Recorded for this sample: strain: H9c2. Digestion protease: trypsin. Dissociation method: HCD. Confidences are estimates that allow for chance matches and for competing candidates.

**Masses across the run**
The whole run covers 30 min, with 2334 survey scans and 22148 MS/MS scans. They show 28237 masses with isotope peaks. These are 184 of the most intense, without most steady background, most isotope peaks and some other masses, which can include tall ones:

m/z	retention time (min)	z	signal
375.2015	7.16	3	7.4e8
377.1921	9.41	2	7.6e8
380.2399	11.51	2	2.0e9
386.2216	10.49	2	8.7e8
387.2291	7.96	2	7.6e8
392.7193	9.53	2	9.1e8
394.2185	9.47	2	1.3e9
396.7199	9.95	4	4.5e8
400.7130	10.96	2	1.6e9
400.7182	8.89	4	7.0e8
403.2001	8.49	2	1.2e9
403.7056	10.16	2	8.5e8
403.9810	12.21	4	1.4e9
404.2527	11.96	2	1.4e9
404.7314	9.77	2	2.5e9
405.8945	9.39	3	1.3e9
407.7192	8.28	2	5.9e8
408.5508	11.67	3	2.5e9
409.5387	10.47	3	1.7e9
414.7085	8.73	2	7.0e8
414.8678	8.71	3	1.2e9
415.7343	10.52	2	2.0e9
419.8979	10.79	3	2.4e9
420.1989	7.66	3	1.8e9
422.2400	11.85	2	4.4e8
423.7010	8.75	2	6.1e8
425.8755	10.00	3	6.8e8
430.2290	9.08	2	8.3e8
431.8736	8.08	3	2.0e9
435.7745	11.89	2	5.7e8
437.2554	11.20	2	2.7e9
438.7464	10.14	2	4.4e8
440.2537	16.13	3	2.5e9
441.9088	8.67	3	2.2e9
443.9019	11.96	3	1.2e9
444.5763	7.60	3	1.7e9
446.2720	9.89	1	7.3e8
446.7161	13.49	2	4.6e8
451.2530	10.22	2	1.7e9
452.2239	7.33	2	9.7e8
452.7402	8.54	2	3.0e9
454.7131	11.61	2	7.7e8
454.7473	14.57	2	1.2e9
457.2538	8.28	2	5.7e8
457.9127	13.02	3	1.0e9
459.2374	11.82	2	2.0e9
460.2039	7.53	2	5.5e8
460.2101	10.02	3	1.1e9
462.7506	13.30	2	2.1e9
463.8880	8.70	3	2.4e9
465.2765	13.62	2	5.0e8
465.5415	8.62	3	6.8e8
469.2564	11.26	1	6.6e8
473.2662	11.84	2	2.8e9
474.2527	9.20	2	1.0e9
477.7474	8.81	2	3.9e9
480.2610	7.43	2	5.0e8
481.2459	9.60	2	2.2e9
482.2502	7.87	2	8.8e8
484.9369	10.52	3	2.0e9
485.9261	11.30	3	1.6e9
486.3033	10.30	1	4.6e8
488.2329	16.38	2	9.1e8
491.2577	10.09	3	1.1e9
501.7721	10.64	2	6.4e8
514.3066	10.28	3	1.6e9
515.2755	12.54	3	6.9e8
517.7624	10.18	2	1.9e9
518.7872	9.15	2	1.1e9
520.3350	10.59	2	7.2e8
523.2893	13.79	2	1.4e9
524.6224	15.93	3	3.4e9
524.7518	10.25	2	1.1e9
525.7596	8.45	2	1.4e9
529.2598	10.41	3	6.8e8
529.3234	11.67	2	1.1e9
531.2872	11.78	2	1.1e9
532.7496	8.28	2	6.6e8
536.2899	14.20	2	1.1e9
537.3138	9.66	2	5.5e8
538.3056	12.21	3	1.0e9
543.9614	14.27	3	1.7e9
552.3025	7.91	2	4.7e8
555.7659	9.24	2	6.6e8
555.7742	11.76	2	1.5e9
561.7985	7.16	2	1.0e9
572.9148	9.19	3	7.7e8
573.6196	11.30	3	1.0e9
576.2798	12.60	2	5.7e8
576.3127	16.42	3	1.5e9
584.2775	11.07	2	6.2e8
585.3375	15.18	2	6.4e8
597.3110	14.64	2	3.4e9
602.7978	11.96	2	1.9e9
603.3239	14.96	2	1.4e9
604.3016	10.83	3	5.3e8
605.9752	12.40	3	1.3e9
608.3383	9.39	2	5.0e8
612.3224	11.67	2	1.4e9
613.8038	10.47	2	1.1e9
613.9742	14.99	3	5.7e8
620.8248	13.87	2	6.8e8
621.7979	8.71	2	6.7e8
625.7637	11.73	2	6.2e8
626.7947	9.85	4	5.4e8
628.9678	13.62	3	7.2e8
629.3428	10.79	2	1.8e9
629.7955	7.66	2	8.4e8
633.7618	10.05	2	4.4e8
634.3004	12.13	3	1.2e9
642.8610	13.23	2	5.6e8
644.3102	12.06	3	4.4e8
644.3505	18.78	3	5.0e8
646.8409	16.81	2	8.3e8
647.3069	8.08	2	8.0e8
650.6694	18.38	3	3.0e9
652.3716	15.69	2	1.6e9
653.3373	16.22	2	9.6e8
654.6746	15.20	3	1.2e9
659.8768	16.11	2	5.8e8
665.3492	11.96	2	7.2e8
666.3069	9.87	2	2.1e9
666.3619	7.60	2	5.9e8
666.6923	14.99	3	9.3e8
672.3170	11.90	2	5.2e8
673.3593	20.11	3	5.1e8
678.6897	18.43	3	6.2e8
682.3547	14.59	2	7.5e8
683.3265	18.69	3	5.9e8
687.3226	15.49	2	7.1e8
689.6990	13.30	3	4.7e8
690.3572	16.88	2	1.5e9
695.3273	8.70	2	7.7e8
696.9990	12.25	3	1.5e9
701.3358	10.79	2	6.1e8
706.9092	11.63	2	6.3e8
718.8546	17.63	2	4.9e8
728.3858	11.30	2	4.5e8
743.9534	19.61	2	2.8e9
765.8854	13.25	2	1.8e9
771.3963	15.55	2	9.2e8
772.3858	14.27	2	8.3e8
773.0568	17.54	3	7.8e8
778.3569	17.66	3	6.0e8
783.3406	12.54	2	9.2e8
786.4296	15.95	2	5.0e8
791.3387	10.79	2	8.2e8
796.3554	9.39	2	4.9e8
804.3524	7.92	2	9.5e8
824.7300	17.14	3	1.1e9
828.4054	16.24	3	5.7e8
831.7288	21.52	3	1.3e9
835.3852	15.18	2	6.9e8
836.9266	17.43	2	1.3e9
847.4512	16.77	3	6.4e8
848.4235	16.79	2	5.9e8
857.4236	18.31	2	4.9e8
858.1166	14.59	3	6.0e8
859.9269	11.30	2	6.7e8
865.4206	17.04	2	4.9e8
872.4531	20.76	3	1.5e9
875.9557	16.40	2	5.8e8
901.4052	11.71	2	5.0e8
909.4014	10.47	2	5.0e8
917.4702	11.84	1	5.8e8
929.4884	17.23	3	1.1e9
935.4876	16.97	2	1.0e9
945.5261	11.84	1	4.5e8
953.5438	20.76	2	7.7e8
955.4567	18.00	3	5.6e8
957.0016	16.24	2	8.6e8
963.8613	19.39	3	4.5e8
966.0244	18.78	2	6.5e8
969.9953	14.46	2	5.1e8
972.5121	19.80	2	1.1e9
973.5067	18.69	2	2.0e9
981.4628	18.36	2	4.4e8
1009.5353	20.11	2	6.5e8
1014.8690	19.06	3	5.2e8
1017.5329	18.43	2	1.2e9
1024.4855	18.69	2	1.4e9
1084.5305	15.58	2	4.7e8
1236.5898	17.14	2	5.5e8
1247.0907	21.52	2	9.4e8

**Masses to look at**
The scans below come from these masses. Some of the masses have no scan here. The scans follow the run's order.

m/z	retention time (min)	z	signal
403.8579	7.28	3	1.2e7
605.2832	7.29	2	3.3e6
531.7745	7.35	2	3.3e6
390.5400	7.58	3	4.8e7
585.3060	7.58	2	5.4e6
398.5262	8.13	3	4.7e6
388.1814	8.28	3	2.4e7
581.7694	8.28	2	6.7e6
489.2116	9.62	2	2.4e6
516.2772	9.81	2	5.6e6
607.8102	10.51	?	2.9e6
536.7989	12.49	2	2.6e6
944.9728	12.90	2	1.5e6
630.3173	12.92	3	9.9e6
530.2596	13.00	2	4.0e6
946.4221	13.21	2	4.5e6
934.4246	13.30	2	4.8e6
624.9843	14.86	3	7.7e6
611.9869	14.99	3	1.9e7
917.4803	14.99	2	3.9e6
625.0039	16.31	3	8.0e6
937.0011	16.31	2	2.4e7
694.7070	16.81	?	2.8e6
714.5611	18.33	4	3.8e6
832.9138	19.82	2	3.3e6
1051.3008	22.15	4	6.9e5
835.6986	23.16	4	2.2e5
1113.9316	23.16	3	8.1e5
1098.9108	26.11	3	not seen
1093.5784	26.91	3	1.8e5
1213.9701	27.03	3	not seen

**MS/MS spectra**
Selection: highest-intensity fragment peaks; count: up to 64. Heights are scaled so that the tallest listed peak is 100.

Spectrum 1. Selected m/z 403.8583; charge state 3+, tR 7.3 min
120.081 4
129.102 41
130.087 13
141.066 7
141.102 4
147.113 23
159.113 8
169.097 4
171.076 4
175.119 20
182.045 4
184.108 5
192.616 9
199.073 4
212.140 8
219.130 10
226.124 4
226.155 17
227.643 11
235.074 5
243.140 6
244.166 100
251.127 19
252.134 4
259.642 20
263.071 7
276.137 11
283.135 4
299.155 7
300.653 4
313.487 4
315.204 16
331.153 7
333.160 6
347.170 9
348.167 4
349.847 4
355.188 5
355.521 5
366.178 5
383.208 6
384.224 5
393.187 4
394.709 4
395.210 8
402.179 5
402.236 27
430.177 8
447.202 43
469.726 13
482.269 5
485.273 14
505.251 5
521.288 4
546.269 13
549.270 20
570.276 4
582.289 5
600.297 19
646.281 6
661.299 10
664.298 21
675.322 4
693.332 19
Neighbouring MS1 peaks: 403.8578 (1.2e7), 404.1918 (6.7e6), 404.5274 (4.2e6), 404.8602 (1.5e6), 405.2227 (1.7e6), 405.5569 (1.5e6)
Peak labels: 147.113 [y1 +K] | 244.166 [y2 +P] | 315.204 [y3 +A] | 402.236 [y4 +S] | 549.270 [y5 +M(ox)] | 664.298 [y6 +D] | 276.137 [b2 +M(ox)K] | 333.160 [b3 +G] | 447.202 [b4 +N] | 546.269 [b5 +V] | 661.299 [b6 +D] | 331.153 [b6^2] | 129.102 [y1-18] | 130.087 [y1-17] | 226.155 [y2-18] | 384.224 [y4-18] | 192.616 [y4-18^2] | 485.273 [y5-64] | 600.297 [y6-64] | 646.281 [y6-18] | 212.140 [b2-64] | 430.177 [b4-17] | 141.102 [internal AP-28] | 169.097 [internal AP] | 235.074 [internal M(ox)S] | 263.071 [internal DM(ox)]
Match: M(ox)KGNVDM(ox)SAPK
Chance of being right: 0.99
Other possibilities: none

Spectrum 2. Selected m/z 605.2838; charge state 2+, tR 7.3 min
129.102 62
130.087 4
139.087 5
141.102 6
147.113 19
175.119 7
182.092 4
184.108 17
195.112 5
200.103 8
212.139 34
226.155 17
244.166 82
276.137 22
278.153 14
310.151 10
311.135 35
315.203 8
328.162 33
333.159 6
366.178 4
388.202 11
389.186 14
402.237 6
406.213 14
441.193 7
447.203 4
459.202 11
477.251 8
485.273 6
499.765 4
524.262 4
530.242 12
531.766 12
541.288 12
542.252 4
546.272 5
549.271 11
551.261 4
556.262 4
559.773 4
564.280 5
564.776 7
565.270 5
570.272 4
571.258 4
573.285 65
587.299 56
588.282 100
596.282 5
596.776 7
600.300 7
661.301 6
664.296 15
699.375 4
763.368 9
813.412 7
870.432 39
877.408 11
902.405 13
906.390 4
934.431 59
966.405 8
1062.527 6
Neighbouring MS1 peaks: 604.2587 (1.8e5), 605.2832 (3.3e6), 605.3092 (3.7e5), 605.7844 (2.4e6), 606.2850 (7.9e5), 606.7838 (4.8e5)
The same neutral mass as scan 1, in a different charge state and at about the same time. Shared peaks include scan 1's b5, b6, y1, y2, y3, y4, y5 and y6.
Peak labels: 147.113 [y1 +K] | 244.166 [y2 +P] | 315.203 [y3 +A] | 402.237 [y4 +S] | 549.271 [y5 +M(ox)] | 664.296 [y6 +D] | 763.368 [y7 +V] | 877.408 [y8 +N] | 934.431 [y9 +G] | 1062.527 [y10 +K] | 531.766 [y10^2] | 276.137 [b2 +M(ox)K] | 333.159 [b3 +G] | 447.203 [b4 +N] | 546.272 [b5 +V] | 661.301 [b6 +D] | 966.405 [b9 +M(ox)SA] | 129.102 [y1-18] | 130.087 [y1-17] | 226.155 [y2-18] | 485.273 [y5-64] | 600.300 [y6-64] | 813.412 [y8-64] | 870.432 [y9-64] | 459.202 [y9-17^2] | 499.765 [y10-64^2] | 212.139 [b2-64] | 902.405 [b9-64] | 573.285 [precursor-64^2] | 596.282 [precursor-18^2] | 596.776 [precursor-17^2]
Match: M(ox)KGNVDM(ox)SAPK
Chance of being right: 0.99
Other possibilities: none

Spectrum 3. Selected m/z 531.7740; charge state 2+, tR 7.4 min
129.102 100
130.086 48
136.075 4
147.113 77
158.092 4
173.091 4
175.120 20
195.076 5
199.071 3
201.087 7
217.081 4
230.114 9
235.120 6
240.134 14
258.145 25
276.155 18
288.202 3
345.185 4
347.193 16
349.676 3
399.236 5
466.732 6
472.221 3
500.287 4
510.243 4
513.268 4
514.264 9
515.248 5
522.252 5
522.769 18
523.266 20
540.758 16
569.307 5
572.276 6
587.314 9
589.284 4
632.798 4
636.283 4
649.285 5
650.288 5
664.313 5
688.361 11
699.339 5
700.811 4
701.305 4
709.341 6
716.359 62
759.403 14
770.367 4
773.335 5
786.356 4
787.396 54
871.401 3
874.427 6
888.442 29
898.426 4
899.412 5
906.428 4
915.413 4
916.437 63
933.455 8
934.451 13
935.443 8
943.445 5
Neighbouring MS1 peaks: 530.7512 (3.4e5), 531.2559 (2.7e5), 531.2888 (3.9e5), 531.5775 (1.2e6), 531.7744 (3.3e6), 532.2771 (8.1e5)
Peak labels: 147.113 [y1 +K] | 276.155 [y2 +E] | 347.193 [y3 +A] | 664.313 [y6 +TSE] | 399.236 [b3 +RLE] | 500.287 [b4 +T] | 587.314 [b5 +S] | 716.359 [b6 +E] | 787.396 [b7 +A] | 916.437 [b8 +E] | 129.102 [y1-18] | 130.086 [y1-17] | 258.145 [y2-18] | 569.307 [b5-18] | 699.339 [b6-17] | 349.676 [b6-18^2] | 770.367 [b7-17] | 898.426 [b8-18] | 899.412 [b8-17] | 688.361 [a6] | 759.403 [a7] | 888.442 [a8] | 522.769 [precursor-18^2] | 523.266 [precursor-17^2] | 173.091 [internal EA-28] | 199.071 [internal SE-18] | 201.087 [internal EA] | 217.081 [internal SE]
Match: RLETSEAEK
Chance of being right: 0.99
Other possibilities: none

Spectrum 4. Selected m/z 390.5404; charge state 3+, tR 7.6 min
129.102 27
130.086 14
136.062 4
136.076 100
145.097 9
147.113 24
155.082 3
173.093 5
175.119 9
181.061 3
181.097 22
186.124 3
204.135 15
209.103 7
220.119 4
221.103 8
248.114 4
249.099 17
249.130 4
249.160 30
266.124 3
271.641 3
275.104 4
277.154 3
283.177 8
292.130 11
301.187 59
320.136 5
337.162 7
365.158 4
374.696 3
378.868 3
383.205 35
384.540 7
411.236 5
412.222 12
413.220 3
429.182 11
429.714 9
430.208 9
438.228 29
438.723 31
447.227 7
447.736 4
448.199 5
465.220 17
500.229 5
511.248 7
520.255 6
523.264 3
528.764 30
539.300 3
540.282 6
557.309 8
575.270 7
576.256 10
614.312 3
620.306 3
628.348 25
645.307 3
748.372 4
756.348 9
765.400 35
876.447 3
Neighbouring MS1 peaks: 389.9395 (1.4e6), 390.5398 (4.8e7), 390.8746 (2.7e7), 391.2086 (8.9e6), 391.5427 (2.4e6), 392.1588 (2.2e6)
Peak labels: 147.113 [y1 +K] | 204.135 [y2 +G] | 301.187 [y3 +P] | 557.309 [y5 +QQ] | 628.348 [y6 +A] | 765.400 [y7 +H] | 383.205 [y7^2] | 447.227 [y8^2 +Q] | 528.764 [y9^2 +Y] | 277.154 [b2 +LY] | 271.641 [b4^2 +QH] | 129.102 [y1-18] | 130.086 [y1-17] | 186.124 [y2-18] | 283.177 [y3-18] | 411.236 [y4-18] | 412.222 [y4-17] | 540.282 [y5-17] | 748.372 [y7-17] | 374.696 [y7-17^2] | 438.723 [y8-17^2] | 520.255 [y9-17^2] | 249.160 [a2] | 384.540 [precursor-18^3] | 155.082 [internal PG] | 209.103 [internal HA] | 266.124 [internal QH] | 292.130 [internal YQ] | 337.162 [internal QHA] | 465.220 [internal QHAQ] | 500.229 [internal YQHA] | 136.076 [imm Y]
Match: LYQHAQQPGK
Chance of being right: 0.99
Other possibilities: none

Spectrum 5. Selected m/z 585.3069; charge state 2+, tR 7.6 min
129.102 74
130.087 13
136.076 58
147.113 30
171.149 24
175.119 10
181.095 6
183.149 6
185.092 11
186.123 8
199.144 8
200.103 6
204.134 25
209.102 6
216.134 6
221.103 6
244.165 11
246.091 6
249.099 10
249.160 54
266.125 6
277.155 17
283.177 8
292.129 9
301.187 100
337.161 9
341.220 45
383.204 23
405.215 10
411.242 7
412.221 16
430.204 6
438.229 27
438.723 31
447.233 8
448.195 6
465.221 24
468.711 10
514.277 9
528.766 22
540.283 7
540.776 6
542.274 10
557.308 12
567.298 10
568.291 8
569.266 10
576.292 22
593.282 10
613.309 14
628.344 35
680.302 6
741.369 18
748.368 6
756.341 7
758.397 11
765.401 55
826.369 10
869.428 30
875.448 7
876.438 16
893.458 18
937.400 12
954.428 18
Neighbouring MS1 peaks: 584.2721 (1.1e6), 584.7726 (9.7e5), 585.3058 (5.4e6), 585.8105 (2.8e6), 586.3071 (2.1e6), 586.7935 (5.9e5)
Same neutral mass as scan 4, at another charge and at about the same time. Recurring here: that scan's y2, y3, y5, y6, y7, y7^2, y8^2 and y9^2.
Peak labels: 147.113 [y1 +K] | 204.134 [y2 +G] | 301.187 [y3 +P] | 557.308 [y5 +QQ] | 628.344 [y6 +A] | 765.401 [y7 +H] | 383.204 [y7^2] | 893.458 [y8 +Q] | 447.233 [y8^2] | 528.766 [y9^2 +Y] | 277.155 [b2 +LY] | 405.215 [b3 +Q] | 542.274 [b4 +H] | 613.309 [b5 +A] | 741.369 [b6 +Q] | 869.428 [b7 +Q] | 129.102 [y1-18] | 130.087 [y1-17] | 186.123 [y2-18] | 283.177 [y3-18] | 412.221 [y4-17] | 540.283 [y5-17] | 748.368 [y7-17] | 876.438 [y8-17] | 438.723 [y8-17^2] | 249.160 [a2] | 514.277 [a4] | 200.103 [internal AQ] | 209.102 [internal HA] | 266.125 [internal QH] | 292.129 [internal YQ] | 337.161 [internal QHA] | 465.221 [internal QHAQ] | 136.076 [imm Y]
Match: LYQHAQQPGK
Chance of being right: 0.99
Other possibilities: none

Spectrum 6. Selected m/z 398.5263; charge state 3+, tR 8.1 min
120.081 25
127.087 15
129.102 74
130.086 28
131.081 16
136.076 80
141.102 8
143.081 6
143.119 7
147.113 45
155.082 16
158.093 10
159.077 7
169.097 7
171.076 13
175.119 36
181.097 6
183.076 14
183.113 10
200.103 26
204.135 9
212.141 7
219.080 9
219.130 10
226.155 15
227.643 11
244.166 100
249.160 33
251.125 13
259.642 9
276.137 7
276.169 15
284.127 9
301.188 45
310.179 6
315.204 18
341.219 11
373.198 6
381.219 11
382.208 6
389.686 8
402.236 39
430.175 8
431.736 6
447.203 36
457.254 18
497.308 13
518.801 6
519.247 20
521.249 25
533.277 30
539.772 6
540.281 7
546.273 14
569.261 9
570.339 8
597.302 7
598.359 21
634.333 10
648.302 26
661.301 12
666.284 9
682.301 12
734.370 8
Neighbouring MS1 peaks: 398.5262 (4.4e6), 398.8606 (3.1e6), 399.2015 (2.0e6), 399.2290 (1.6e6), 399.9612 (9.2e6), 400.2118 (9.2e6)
Against scan 2, the neutral mass is about 16.00 Da lighter. The peaks in common include scan 2's b2, b4, b5, b6, y1, y2, y3 and y4. Shifted by that mass: that scan's y5 to 533.277, y6 to 648.302.
Peak labels: 147.113 [y1 +K] | 244.166 [y2 +P] | 315.204 [y3 +A] | 402.236 [y4 +S] | 533.277 [y5 +M] | 648.302 [y6 +D] | 276.137 [b2 +M(ox)K] | 447.203 [b4 +GN] | 546.273 [b5 +V] | 661.301 [b6 +D] | 129.102 [y1-18] | 130.086 [y1-17] | 226.155 [y2-18] | 212.141 [b2-64] | 430.175 [b4-17] | 597.302 [b6-64]
Match: M(ox)KGNVDMSAPK
Chance of being right: 0.99
Other possibilities: none

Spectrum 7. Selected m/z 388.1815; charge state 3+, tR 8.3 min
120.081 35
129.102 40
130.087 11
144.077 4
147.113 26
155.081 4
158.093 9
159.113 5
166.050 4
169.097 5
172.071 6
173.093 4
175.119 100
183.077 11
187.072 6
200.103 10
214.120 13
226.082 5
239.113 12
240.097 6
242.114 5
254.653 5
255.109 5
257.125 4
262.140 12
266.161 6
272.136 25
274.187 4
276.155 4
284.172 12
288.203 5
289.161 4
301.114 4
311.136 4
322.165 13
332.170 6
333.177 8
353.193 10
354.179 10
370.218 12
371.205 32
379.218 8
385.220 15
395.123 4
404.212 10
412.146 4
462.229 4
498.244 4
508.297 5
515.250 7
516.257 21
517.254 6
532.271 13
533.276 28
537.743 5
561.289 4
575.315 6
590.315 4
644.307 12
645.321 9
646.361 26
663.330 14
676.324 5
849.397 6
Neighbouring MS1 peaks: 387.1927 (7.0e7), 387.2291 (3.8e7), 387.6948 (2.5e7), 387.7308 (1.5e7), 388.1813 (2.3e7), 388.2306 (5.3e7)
Peak labels: 147.113 [y1 +K] | 284.172 [y2 +H] | 385.220 [y3 +T] | 516.257 [y4 +M] | 663.330 [y5 +F] | 332.170 [y5^2] | 849.397 [y7 +GE] | 200.103 [b2 +AQ] | 129.102 [y1-18] | 130.087 [y1-17] | 266.161 [y2-18] | 645.321 [y5-18] | 537.743 [y9-17^2] | 183.077 [b2-17] | 301.114 [internal NGE] | 120.081 [imm F]
Match: AQNGEFMTHK
Chance of being right: 0.99
Other possibilities: none

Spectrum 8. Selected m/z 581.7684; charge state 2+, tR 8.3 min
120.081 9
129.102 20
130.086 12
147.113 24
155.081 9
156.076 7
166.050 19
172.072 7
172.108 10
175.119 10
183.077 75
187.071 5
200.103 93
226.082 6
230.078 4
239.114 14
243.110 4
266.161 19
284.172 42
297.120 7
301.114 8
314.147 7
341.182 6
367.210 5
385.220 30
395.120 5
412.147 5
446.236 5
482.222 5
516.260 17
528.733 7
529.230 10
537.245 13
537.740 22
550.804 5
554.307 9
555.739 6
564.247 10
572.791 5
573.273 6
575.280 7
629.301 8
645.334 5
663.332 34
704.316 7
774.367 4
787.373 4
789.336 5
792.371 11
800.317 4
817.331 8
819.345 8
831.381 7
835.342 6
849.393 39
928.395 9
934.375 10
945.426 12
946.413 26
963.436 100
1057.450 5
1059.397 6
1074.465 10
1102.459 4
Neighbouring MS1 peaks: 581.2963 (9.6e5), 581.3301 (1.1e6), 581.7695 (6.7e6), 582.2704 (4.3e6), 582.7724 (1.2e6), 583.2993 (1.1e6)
The same neutral mass as scan 7, in a different charge state and at about the same time. The peaks in common include scan 7's b2, y1, y2, y3, y4, y5 and y7.
Peak labels: 147.113 [y1 +K] | 284.172 [y2 +H] | 385.220 [y3 +T] | 516.260 [y4 +M] | 663.332 [y5 +F] | 792.371 [y6 +E] | 849.393 [y7 +G] | 963.436 [y8 +N] | 482.222 [y8^2] | 200.103 [b2 +AQ] | 314.147 [b3 +N] | 129.102 [y1-18] | 130.086 [y1-17] | 266.161 [y2-18] | 367.210 [y3-18] | 774.367 [y6-18] | 831.381 [y7-18] | 945.426 [y8-18] | 946.413 [y8-17] | 1074.465 [y9-17] | 537.245 [y9-18^2] | 537.740 [y9-17^2] | 183.077 [b2-17] | 297.120 [b3-17] | 172.108 [a2] | 172.072 [internal NG] | 187.071 [internal GE] | 239.114 [internal TH] | 243.110 [internal QN] | 301.114 [internal NGE] | 120.081 [imm F]
Match: AQNGEFMTHK
Chance of being right: 0.99
Other possibilities: none
Likely co-fragmented peptide: NDDDEEEAAR, 2+, precursor 582.23. Ions: 175.119 [y1] | 230.078 [b2] | 446.236 [y4] | 575.280 [y5] | 819.345 [y7] | 934.375 [y8]

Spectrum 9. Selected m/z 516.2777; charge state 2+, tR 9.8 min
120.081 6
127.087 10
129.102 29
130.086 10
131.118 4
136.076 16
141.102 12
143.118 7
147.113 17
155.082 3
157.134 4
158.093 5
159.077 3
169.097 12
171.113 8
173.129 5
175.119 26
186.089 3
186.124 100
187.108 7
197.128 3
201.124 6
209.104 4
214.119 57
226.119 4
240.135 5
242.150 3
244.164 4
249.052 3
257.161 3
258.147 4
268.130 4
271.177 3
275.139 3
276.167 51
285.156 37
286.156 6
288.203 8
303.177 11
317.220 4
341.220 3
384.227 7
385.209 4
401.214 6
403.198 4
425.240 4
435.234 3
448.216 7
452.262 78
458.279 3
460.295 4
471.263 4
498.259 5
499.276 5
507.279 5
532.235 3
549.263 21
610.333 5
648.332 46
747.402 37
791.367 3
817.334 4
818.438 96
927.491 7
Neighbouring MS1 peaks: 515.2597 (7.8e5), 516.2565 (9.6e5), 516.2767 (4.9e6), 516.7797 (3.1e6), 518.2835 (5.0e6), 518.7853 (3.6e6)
Peak labels: 175.119 [y1 +R] | 276.167 [y2 +T] | 448.216 [y4 +GD] | 549.263 [y5 +T] | 275.139 [y5^2] | 648.332 [y6 +V] | 747.402 [y7 +V] | 818.438 [y8 +A] | 214.119 [b2 +NV] | 285.156 [b3 +A] | 384.227 [b4 +V] | 158.093 [y1-17] | 532.235 [y5-17] | 268.130 [b3-17] | 186.124 [a2] | 257.161 [a3] | 507.279 [precursor-18^2] | 143.118 [internal VA-28] | 159.077 [internal TG] | 171.113 [internal VA] | 173.129 [internal VT-28] | 201.124 [internal VT] | 240.135 [internal VTG-18] | 258.147 [internal VTG]
Match: NVAVVTGDTR
Chance of being right: 0.99
Other possibilities: none

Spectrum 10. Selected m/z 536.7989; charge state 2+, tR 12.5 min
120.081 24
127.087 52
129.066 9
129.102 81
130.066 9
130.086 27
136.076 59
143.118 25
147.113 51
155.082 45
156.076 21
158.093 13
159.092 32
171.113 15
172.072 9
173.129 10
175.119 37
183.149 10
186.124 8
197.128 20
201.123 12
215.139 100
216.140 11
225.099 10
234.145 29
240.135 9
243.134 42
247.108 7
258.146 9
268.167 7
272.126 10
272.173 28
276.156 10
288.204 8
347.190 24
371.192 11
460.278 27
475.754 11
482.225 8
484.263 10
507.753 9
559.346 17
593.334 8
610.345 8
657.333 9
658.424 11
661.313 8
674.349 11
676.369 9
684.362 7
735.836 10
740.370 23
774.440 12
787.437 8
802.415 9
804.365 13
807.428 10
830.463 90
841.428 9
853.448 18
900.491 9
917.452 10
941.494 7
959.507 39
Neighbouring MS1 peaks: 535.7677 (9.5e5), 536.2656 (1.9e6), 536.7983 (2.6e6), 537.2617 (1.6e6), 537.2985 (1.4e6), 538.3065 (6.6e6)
Peak labels: 147.113 [y1 +K] | 276.156 [y2 +E] | 347.190 [y3 +A] | 460.278 [y4 +L] | 559.346 [y5 +V] | 830.463 [y8 +GDV] | 959.507 [y9 +E] | 243.134 [b2 +LE] | 129.102 [y1-18] | 130.086 [y1-17] | 258.146 [y2-18] | 941.494 [y9-18] | 215.139 [a2] | 272.126 [internal GDV] | 371.192 [internal GDVV]
Match: LEGDVVLAEK
Chance of being right: 0.99
Other possibilities: none

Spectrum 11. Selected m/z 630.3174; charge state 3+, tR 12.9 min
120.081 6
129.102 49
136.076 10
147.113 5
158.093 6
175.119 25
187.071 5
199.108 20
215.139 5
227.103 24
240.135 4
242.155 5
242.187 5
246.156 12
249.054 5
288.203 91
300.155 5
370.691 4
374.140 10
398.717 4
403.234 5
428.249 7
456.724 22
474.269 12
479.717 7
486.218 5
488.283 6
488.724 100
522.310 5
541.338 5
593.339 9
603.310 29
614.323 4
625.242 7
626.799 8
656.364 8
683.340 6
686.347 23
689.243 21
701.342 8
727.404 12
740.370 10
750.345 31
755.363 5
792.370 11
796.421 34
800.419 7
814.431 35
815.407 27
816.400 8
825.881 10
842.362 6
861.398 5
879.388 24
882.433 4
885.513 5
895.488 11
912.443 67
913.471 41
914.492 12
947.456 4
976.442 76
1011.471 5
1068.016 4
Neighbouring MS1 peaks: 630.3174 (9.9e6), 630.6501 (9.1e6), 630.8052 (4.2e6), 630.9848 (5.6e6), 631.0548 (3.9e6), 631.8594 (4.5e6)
Peak labels: 175.119 [y1 +R] | 288.203 [y2 +L] | 403.234 [y3 +D] | 474.269 [y4 +A] | 603.310 [y5 +E] | 750.345 [y6 +M(ox)] | 879.388 [y7 +E] | 976.442 [y8 +P] | 488.724 [y8^2] | 242.187 [b2 +LK] | 428.249 [b4 +GE] | 541.338 [b5 +I] | 656.364 [b6 +D] | 727.404 [b7 +A] | 814.431 [b8 +S] | 158.093 [y1-17] | 686.347 [y6-64] | 912.443 [y8-64] | 456.724 [y8-64^2] | 479.717 [y8-18^2] | 796.421 [b8-18] | 398.717 [b8-18^2] | 895.488 [b9-18] | 792.370 [b15-18^2] | 187.071 [internal GE] | 199.108 [internal PE-28] | 227.103 [internal PE] | 300.155 [internal GEI] | 374.140 [internal PEM(ox)] | 689.243 [internal PEM(ox)EAD]
Match: LKGEIDASVPEM(ox)EADLR
Chance of being right: 0.99
Other possibilities: none

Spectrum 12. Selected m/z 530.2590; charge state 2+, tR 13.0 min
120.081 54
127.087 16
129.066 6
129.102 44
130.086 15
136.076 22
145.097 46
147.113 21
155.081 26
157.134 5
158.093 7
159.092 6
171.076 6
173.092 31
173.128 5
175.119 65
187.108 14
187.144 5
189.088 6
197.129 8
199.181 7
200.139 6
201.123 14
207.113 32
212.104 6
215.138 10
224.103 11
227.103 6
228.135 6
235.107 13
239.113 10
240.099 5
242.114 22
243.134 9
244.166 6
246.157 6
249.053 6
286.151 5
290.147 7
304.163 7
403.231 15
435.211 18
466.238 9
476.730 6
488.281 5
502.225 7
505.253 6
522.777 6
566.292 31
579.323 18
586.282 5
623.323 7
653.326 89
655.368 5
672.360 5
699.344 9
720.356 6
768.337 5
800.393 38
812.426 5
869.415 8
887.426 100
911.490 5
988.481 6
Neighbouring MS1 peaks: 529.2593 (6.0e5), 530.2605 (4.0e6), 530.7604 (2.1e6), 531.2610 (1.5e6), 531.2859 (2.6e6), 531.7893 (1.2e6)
Peak labels: 175.119 [y1 +R] | 290.147 [y2 +D] | 403.231 [y3 +L] | 566.292 [y4 +Y] | 653.326 [y5 +S] | 800.393 [y6 +F] | 887.426 [y7 +S] | 988.481 [y8 +T] | 173.092 [b2 +AT] | 158.093 [y1-17] | 869.415 [y7-18] | 435.211 [y7-18^2] | 155.081 [b2-18] | 242.114 [b3-18] | 145.097 [a2] | 171.076 [internal TS-18] | 189.088 [internal TS] | 207.113 [internal SF-28] | 235.107 [internal SF] | 120.081 [imm F] | 136.076 [imm Y]
Match: ATSFSYLDR
Chance of being right: 0.99
Other possibilities: none

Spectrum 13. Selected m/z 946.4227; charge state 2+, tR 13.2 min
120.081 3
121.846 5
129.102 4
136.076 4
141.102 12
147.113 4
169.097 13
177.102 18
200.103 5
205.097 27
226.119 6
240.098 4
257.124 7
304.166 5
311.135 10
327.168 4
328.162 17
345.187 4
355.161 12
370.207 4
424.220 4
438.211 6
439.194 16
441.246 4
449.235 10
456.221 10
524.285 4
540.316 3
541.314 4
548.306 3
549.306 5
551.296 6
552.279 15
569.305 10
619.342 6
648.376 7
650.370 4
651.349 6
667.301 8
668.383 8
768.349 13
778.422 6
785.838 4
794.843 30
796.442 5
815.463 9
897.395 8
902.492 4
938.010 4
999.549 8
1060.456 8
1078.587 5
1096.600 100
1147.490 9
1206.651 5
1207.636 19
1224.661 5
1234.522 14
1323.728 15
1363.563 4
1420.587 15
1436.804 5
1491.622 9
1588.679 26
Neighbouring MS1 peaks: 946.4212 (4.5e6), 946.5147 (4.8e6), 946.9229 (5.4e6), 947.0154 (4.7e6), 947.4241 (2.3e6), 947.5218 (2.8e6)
Peak labels: 147.113 [y1 +K] | 424.220 [y3 +NY] | 667.301 [y6 +GGE] | 768.349 [y7 +T] | 897.395 [y8 +E] | 1060.456 [y9 +Y] | 1147.490 [y10 +S] | 1234.522 [y11 +S] | 1363.563 [y12 +E] | 1420.587 [y13 +G] | 1491.622 [y14 +A] | 1588.679 [y15 +P] | 794.843 [y15^2] | 205.097 [b2 +GF] | 304.166 [b3 +V] | 129.102 [y1-18] | 785.838 [y15-18^2] | 177.102 [a2] | 226.119 [internal PAG] | 355.161 [internal PAGE] | 120.081 [imm F] | 136.076 [imm Y]
Match: GFVPAGESSYETGGENYK
Chance of being right: 0.99
Other possibilities: none

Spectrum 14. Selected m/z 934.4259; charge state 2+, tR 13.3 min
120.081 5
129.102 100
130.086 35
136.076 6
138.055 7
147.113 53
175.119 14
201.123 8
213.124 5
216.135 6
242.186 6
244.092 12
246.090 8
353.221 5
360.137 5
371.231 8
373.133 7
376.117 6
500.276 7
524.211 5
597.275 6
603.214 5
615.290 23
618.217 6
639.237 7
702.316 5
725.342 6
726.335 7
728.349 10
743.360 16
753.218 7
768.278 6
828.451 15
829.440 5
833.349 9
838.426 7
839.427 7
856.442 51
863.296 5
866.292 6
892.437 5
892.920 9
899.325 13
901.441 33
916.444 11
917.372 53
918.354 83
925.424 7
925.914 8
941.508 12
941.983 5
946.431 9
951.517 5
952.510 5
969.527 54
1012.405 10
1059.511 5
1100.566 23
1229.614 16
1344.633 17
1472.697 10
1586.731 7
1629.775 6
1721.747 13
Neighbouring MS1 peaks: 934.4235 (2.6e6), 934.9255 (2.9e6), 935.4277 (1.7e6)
Peak labels: no ion series assigned
Match: unknown

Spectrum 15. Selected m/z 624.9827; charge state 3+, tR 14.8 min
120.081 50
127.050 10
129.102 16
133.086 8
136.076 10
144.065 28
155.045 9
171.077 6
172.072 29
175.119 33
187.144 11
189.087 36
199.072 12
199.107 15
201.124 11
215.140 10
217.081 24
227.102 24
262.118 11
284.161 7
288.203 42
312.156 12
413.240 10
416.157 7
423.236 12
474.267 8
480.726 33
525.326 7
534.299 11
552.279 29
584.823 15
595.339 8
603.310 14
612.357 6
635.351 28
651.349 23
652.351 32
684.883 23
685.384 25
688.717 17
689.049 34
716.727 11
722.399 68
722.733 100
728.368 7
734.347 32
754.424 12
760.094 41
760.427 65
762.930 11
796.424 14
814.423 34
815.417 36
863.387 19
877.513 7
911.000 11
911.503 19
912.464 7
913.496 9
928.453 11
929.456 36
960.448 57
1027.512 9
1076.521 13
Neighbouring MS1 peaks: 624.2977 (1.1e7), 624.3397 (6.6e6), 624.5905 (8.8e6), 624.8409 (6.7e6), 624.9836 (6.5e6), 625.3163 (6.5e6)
Relative to scan 11, the neutral mass is about 16.00 Da lighter. Shared peaks include scan 11's b8, y1, y2, y4 and y5. Shifted by that mass, divided by the ion's charge: that scan's y6 to 734.347, y7 to 863.387, y8 to 960.448, y8^2 to 480.726.
Peak labels: 175.119 [y1 +R] | 288.203 [y2 +L] | 474.267 [y4 +AD] | 603.310 [y5 +E] | 734.347 [y6 +M] | 863.387 [y7 +E] | 960.448 [y8 +P] | 480.726 [y8^2] | 814.423 [b8] | 913.496 [b9 +V] | 796.424 [b8-18] | 284.161 [internal SVP]
Match: LKGEIDASVPEMEADLR
Chance of being right: 0.99
Other possibilities: none
Likely co-fragmented peptide: GNFNYVEFTR, 2+, precursor 623.80. Ions: 172.072 [b2] | 423.236 [y3] | 552.279 [y4] | 651.349 [y5] | 928.453 [y7]

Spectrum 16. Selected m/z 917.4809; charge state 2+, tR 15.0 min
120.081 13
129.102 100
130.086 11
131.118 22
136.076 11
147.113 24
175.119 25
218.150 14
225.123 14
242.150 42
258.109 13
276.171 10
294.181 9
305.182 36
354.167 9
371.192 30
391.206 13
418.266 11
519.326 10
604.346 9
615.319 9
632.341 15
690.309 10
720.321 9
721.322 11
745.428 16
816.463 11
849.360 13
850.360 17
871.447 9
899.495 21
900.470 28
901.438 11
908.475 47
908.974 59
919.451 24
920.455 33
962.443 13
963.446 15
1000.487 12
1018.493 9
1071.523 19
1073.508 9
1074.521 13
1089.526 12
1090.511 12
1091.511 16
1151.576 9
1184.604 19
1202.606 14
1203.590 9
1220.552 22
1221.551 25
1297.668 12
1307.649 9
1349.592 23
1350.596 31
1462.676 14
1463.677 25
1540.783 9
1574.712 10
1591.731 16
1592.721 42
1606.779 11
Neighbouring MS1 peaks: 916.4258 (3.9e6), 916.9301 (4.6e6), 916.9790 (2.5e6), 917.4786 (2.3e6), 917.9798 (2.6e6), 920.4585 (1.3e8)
Peak labels: 147.113 [y1 +K] | 745.428 [y6] | 258.109 [b3 +ADA] | 1089.526 [b10] | 1220.552 [b11 +M] | 1349.592 [b12 +E] | 1462.676 [b13 +L] | 129.102 [y1-18] | 130.086 [y1-17] | 1071.523 [b10-18] | 908.475 [precursor-18^2] | 908.974 [precursor-17^2] | 120.081 [imm F] | 1221.551 [b11 13C] | 1350.596 [b12 13C]
Match: ADAVREATFQMELPKK
Chance of being right: 0.90
Other possibilities: none

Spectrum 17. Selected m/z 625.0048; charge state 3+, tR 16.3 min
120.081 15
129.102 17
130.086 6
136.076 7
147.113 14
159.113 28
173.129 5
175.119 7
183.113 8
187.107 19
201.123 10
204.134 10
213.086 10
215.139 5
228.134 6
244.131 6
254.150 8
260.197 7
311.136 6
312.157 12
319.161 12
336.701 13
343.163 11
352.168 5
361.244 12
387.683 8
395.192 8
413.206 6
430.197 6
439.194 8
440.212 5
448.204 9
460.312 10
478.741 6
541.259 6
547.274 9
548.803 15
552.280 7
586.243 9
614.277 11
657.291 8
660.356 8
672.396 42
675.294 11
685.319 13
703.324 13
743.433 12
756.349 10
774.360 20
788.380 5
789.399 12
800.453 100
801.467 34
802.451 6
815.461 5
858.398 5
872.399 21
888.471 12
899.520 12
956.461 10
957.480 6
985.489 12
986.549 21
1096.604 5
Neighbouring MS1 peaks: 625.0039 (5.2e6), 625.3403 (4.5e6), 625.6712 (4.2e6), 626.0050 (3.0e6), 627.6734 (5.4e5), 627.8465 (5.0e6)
Peak labels: 147.113 [y1 +K] | 260.197 [y2 +L] | 361.244 [y3 +T] | 460.312 [y4 +V] | 672.396 [y6 +PD] | 336.701 [y6^2] | 743.433 [y7 +A] | 800.453 [y8 +G] | 899.520 [y9 +V] | 986.549 [y10 +S] | 187.107 [b2 +VS] | 244.131 [b3 +G] | 703.324 [b8] | 774.360 [b9 +A] | 129.102 [y1-18] | 130.086 [y1-17] | 614.277 [b7-18] | 685.319 [b8-18] | 756.349 [b9-18] | 956.461 [b11-18] | 159.113 [a2] | 173.129 [internal LS-28] | 183.113 [internal LS-18] | 201.123 [internal LS] | 213.086 [internal PD] | 215.139 [internal TL] | 228.134 [internal VGA] | 312.157 [internal PDV] | 413.206 [internal PDVT]
Match: VSGTDATAALSVGAPDVTLK
Chance of being right: 0.99
Other possibilities: none

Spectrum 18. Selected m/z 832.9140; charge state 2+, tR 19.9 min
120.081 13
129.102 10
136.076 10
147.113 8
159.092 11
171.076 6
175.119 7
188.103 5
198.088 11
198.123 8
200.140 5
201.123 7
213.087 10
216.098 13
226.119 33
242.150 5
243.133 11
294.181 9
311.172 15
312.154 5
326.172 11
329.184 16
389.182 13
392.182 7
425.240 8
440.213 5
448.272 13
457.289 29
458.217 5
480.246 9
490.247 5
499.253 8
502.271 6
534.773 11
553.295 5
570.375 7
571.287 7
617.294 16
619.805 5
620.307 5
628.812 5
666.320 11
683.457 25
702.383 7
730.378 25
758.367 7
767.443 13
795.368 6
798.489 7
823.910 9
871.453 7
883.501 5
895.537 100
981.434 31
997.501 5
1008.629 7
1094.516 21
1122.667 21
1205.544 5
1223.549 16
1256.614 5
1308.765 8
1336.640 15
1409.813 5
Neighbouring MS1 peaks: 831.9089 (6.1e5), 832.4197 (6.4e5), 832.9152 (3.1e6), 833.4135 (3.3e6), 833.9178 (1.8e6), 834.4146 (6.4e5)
Peak labels: 147.113 [y1 +K] | 294.181 [y2 +F] | 480.246 [y4 +GE] | 666.320 [y5 +W] | 795.368 [y6 +E] | 981.434 [y8 +GE] | 1094.516 [y9 +L] | 1223.549 [y10 +E] | 1336.640 [y11 +L] | 216.098 [b2 +QS] | 329.184 [b3 +I] | 129.102 [y1-18] | 1205.544 [y10-18] | 198.088 [b2-18] | 311.172 [b3-18] | 312.154 [b3-17] | 425.240 [b4-17] | 553.295 [b5-18] | 188.103 [a2] | 823.910 [precursor-18^2] | 120.081 [imm F] | 159.092 [imm W]
Match: QSILELGEEWGEFK
Chance of being right: 0.99
Other possibilities: none

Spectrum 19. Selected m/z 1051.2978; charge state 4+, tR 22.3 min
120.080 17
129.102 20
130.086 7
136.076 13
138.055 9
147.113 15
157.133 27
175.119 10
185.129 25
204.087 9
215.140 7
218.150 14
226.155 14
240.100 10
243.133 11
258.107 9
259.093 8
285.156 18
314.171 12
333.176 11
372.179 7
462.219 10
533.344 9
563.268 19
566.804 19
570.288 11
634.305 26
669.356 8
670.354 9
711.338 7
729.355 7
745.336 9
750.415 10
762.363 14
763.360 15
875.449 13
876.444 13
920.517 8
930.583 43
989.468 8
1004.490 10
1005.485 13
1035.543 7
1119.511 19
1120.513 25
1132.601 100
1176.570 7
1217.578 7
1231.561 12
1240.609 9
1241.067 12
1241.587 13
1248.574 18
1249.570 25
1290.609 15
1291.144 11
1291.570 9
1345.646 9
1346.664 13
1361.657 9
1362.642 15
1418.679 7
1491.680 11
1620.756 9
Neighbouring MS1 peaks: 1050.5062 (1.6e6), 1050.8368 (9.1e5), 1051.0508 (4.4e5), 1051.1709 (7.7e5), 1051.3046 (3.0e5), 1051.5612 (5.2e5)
Peak labels: 147.113 [y1 +K] | 750.415 [y7] | 920.517 [y9 +GI] | 1035.543 [y10 +D] | 1132.601 [y11 +P] | 566.804 [y11^2] | 285.156 [b3 +GLN] | 930.583 [b9] | 129.102 [y1-18] | 130.086 [y1-17] | 314.171 [internal IAE] | 533.344 [internal PKPPI] | 120.080 [imm F] | 136.076 [imm Y]
Match: GLNLPKPPIPPQVEEEYYTIAEFQTTIPDGISFQAGLK with an M+1 precursor
Chance of being right: 0.35
Other possibilities: GLNLPKPPIPPQVEEEYYTIAEFQ(deam)TTIPDGISFQAGLK (0.15); GLNLPKPPIPPQ(deam)VEEEYYTIAEFQTTIPDGISFQAGLK (0.05)

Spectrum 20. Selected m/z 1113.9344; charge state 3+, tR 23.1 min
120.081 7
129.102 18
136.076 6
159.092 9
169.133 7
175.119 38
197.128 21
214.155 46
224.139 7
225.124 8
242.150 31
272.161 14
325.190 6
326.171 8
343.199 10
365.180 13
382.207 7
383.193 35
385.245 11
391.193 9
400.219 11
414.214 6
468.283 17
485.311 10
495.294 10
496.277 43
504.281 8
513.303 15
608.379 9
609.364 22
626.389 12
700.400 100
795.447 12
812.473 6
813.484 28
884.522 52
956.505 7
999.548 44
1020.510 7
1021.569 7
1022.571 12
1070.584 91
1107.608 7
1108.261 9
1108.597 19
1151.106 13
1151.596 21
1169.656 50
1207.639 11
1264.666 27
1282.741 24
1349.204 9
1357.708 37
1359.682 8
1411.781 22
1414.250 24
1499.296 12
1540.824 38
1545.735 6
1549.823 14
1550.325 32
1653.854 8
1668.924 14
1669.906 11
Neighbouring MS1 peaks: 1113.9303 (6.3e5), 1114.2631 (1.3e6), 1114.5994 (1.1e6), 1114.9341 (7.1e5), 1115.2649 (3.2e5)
Peak labels: 175.119 [y1 +R] | 391.193 [y3 +TD] | 504.281 [y4 +L] | 700.400 [y6 +PV] | 813.484 [y7 +L] | 884.522 [y8 +A] | 999.548 [y9 +D] | 1070.584 [y10 +A] | 1169.656 [y11 +V] | 1282.741 [y12 +L] | 1411.781 [y13 +E] | 1540.824 [y14 +E] | 1668.924 [y15 +K] | 1151.106 [y21^2] | 1207.639 [y22^2 +L] | 1264.666 [y23^2 +N] | 1357.708 [y24^2 +W] | 1414.250 [y25^2 +L] | 1499.296 [y27^2 +GL] | 1549.823 [y28^2 +T] | 242.150 [b2 +QL] | 343.199 [b3 +T] | 400.219 [b4 +G] | 513.303 [b5 +L] | 626.389 [b6 +L] | 812.473 [b7 +W] | 224.139 [b2-18] | 225.124 [b2-17] | 325.190 [b3-18] | 326.171 [b3-17] | 382.207 [b4-18] | 383.193 [b4-17] | 495.294 [b5-18] | 496.277 [b5-17] | 608.379 [b6-18] | 609.364 [b6-17] | 795.447 [b7-17] | 1022.571 [b9-17] | 1653.854 [b15-18] | 1020.510 [b18-18^2] | 214.155 [a2] | 485.311 [a5] | 1108.261 [precursor-17^3] | 169.133 [internal PV-28] | 197.128 [internal PV] | 272.161 [internal LTG] | 385.245 [internal LTGL] | 414.214 [internal LWN] | 159.092 [imm W] | 1108.597 [precursor-17^3 13C] | 1550.325 [y28^2 13C]
Match: QLTGLLWNLSSTDELKEELVADALPVLTDR
Chance of being right: 0.99
Other possibilities: none

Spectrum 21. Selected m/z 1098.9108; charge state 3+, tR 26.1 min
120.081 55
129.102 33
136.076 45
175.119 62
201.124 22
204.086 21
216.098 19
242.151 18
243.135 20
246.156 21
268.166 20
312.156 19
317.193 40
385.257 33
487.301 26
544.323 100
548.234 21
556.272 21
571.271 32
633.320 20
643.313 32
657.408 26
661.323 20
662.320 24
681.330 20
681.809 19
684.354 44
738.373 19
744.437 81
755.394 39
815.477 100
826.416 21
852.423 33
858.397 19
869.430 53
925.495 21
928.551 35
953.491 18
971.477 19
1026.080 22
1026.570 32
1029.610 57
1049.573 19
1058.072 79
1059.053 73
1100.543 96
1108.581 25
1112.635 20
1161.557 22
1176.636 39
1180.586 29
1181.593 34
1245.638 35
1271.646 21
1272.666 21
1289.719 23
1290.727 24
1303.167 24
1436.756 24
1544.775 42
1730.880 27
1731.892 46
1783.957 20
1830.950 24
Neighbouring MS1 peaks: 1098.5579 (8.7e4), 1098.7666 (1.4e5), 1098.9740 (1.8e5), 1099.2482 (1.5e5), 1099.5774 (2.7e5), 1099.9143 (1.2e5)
Peak labels: 175.119 [y1 +R] | 246.156 [y2 +A] | 317.193 [y3 +A] | 487.301 [y5 +GL] | 544.323 [y6 +G] | 657.408 [y7 +I] | 744.437 [y8 +S] | 815.477 [y9 +A] | 928.551 [y10 +L] | 1029.610 [y11 +T] | 1176.636 [y12 +M(ox)] | 1289.719 [y13 +L] | 1058.072 [y21^2] | 243.135 [b2 +IE] | 571.271 [b5 +EAQ] | 684.354 [b6 +L] | 755.394 [b7 +A] | 869.430 [b8 +N] | 1180.586 [b11 +PDV] | 1544.775 [b15] | 1830.950 [y18-17] | 1049.573 [y21-17^2] | 738.373 [b7-17] | 852.423 [b8-17] | 201.124 [internal SI] | 242.151 [internal QL] | 268.166 [internal PLG] | 312.156 [internal PDV] | 120.081 [imm F] | 1181.593 [b11 13C] | 1290.727 [y13 13C]
Match: IEEAQLANPDVPLGPAENFLM(ox)TLASIGGLAAR
Chance of being right: 0.99
Other possibilities: none

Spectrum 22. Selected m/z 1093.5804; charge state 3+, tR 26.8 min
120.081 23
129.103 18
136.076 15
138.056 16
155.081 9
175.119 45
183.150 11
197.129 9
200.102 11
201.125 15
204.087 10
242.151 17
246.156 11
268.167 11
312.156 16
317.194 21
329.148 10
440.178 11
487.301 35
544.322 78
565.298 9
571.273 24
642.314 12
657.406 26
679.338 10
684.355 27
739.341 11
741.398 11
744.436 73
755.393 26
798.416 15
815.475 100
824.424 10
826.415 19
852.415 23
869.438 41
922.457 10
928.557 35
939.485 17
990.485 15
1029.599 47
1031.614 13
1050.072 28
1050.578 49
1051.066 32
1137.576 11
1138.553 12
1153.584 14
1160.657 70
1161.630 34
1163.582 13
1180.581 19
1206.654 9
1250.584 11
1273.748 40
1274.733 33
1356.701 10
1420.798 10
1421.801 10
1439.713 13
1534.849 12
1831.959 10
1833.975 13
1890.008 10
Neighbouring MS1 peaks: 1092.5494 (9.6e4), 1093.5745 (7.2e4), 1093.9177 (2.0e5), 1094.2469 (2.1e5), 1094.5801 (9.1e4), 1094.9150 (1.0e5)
Against scan 21, the neutral mass is about 15.99 Da lighter. Recurring here: scan 21's y3, y5, y6, y7, y8, y9, y10 and y11. Moved by the same mass, divided by the ion's charge: scan 21's y12 to 1160.657, y13 to 1273.748, y21^2 to 1050.072.
Peak labels: 175.119 [y1 +R] | 246.156 [y2 +A] | 317.194 [y3 +A] | 487.301 [y5 +GL] | 544.322 [y6 +G] | 657.406 [y7 +I] | 744.436 [y8 +S] | 815.475 [y9 +A] | 928.557 [y10 +L] | 1029.599 [y11 +T] | 1160.657 [y12 +M] | 1273.748 [y13 +L] | 1420.798 [y14 +F] | 1534.849 [y15 +N] | 1831.959 [y18 +PAE] | 1050.072 [y21^2 +PLG] | 571.273 [b5] | 684.355 [b6 +L] | 755.393 [b7 +A] | 869.438 [b8 +N] | 1180.581 [b11 +PDV] | 852.415 [b8-17] | 155.081 [internal GP] | 197.129 [internal VP] | 200.102 [internal AQ] | 201.125 [internal SI] | 242.151 [internal QL] | 268.167 [internal PLG] | 312.156 [internal PDV] | 329.148 [internal EAQ] | 565.298 [internal PLGPAE] | 120.081 [imm F] | 1050.578 [y21^2 13C] | 1421.801 [y14 13C]
Match: IEEAQLANPDVPLGPAENFLMTLASIGGLAAR
Chance of being right: 0.99
Other possibilities: none

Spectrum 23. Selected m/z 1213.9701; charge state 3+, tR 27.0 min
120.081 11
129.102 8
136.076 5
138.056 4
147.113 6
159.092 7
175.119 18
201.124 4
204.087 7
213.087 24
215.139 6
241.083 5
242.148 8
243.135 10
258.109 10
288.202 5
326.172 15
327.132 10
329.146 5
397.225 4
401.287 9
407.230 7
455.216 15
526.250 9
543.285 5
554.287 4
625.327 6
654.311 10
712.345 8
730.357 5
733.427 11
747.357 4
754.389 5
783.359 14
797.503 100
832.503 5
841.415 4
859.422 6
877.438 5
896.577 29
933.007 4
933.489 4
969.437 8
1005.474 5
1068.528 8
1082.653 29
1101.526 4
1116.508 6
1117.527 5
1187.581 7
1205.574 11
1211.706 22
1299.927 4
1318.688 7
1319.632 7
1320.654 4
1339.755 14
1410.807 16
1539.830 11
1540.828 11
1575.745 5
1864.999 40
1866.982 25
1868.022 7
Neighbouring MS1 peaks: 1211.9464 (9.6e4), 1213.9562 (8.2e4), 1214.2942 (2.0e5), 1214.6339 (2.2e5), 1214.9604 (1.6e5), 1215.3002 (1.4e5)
Peak labels: 175.119 [y1 +R] | 288.202 [y2 +L] | 401.287 [y3 +L] | 797.503 [y6 +PLW] | 896.577 [y7 +V] | 1082.653 [y8 +W] | 1211.706 [y9 +E] | 1339.755 [y10 +Q] | 1410.807 [y11 +A] | 1539.830 [y12 +E] | 1864.999 [y15 +PDI] | 933.007 [y15^2] | 243.135 [b2 +EL] | 730.357 [b7] | 877.438 [b8 +F] | 1005.474 [b9 +Q] | 1205.574 [b11 +EA] | 1575.745 [b14 +LQE] | 554.287 [b5-18] | 625.327 [b6-18] | 712.345 [b7-18] | 859.422 [b8-18] | 1116.508 [b10-18] | 1187.581 [b11-18] | 215.139 [a2] | 201.124 [internal LS] | 213.087 [internal PD] | 242.148 [internal LQ] | 258.109 [internal QE] | 326.172 [internal IPD] | 329.146 [internal QEA] | 397.225 [internal PLW] | 455.216 [internal PDIE] | 526.250 [internal PDIEA] | 654.311 [internal PDIEAQ] | 120.081 [imm F] | 159.092 [imm W] | 1540.828 [y12 13C]
Match: ELLSEASFQEALQESIPDIEAQEWVPLWLLR
Chance of being right: 0.90
Other possibilities: none

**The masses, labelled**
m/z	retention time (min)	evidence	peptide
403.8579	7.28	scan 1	M(ox)KGNVDM(ox)SAPK
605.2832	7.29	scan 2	M(ox)KGNVDM(ox)SAPK
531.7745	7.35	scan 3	RLETSEAEK
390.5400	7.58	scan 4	LYQHAQQPGK
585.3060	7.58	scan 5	LYQHAQQPGK
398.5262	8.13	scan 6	M(ox)KGNVDMSAPK
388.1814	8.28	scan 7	AQNGEFMTHK
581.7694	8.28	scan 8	AQNGEFMTHK
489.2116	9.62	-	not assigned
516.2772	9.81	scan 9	NVAVVTGDTR
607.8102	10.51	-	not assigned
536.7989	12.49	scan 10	LEGDVVLAEK
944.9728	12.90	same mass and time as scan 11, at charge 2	LKGEIDASVPEM(ox)EADLR
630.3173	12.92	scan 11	LKGEIDASVPEM(ox)EADLR
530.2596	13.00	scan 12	ATSFSYLDR
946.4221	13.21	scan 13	GFVPAGESSYETGGENYK
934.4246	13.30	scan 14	not assigned
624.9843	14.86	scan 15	LKGEIDASVPEMEADLR
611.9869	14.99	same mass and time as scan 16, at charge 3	ADAVREATFQMELPKK
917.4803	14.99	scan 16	ADAVREATFQMELPKK
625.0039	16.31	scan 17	VSGTDATAALSVGAPDVTLK
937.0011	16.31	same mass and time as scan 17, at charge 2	VSGTDATAALSVGAPDVTLK
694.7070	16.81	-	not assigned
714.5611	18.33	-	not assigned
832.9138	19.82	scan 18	QSILELGEEWGEFK
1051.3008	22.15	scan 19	GLNLPKPPIPPQVEEEYYTIAEFQTTIPDGISFQAGLK with an M+1 precursor (only a guess)
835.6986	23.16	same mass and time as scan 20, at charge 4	QLTGLLWNLSSTDELKEELVADALPVLTDR
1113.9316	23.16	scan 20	QLTGLLWNLSSTDELKEELVADALPVLTDR
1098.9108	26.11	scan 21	IEEAQLANPDVPLGPAENFLM(ox)TLASIGGLAAR
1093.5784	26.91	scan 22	IEEAQLANPDVPLGPAENFLMTLASIGGLAAR
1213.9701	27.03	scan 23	ELLSEASFQEALQESIPDIEAQEWVPLWLLR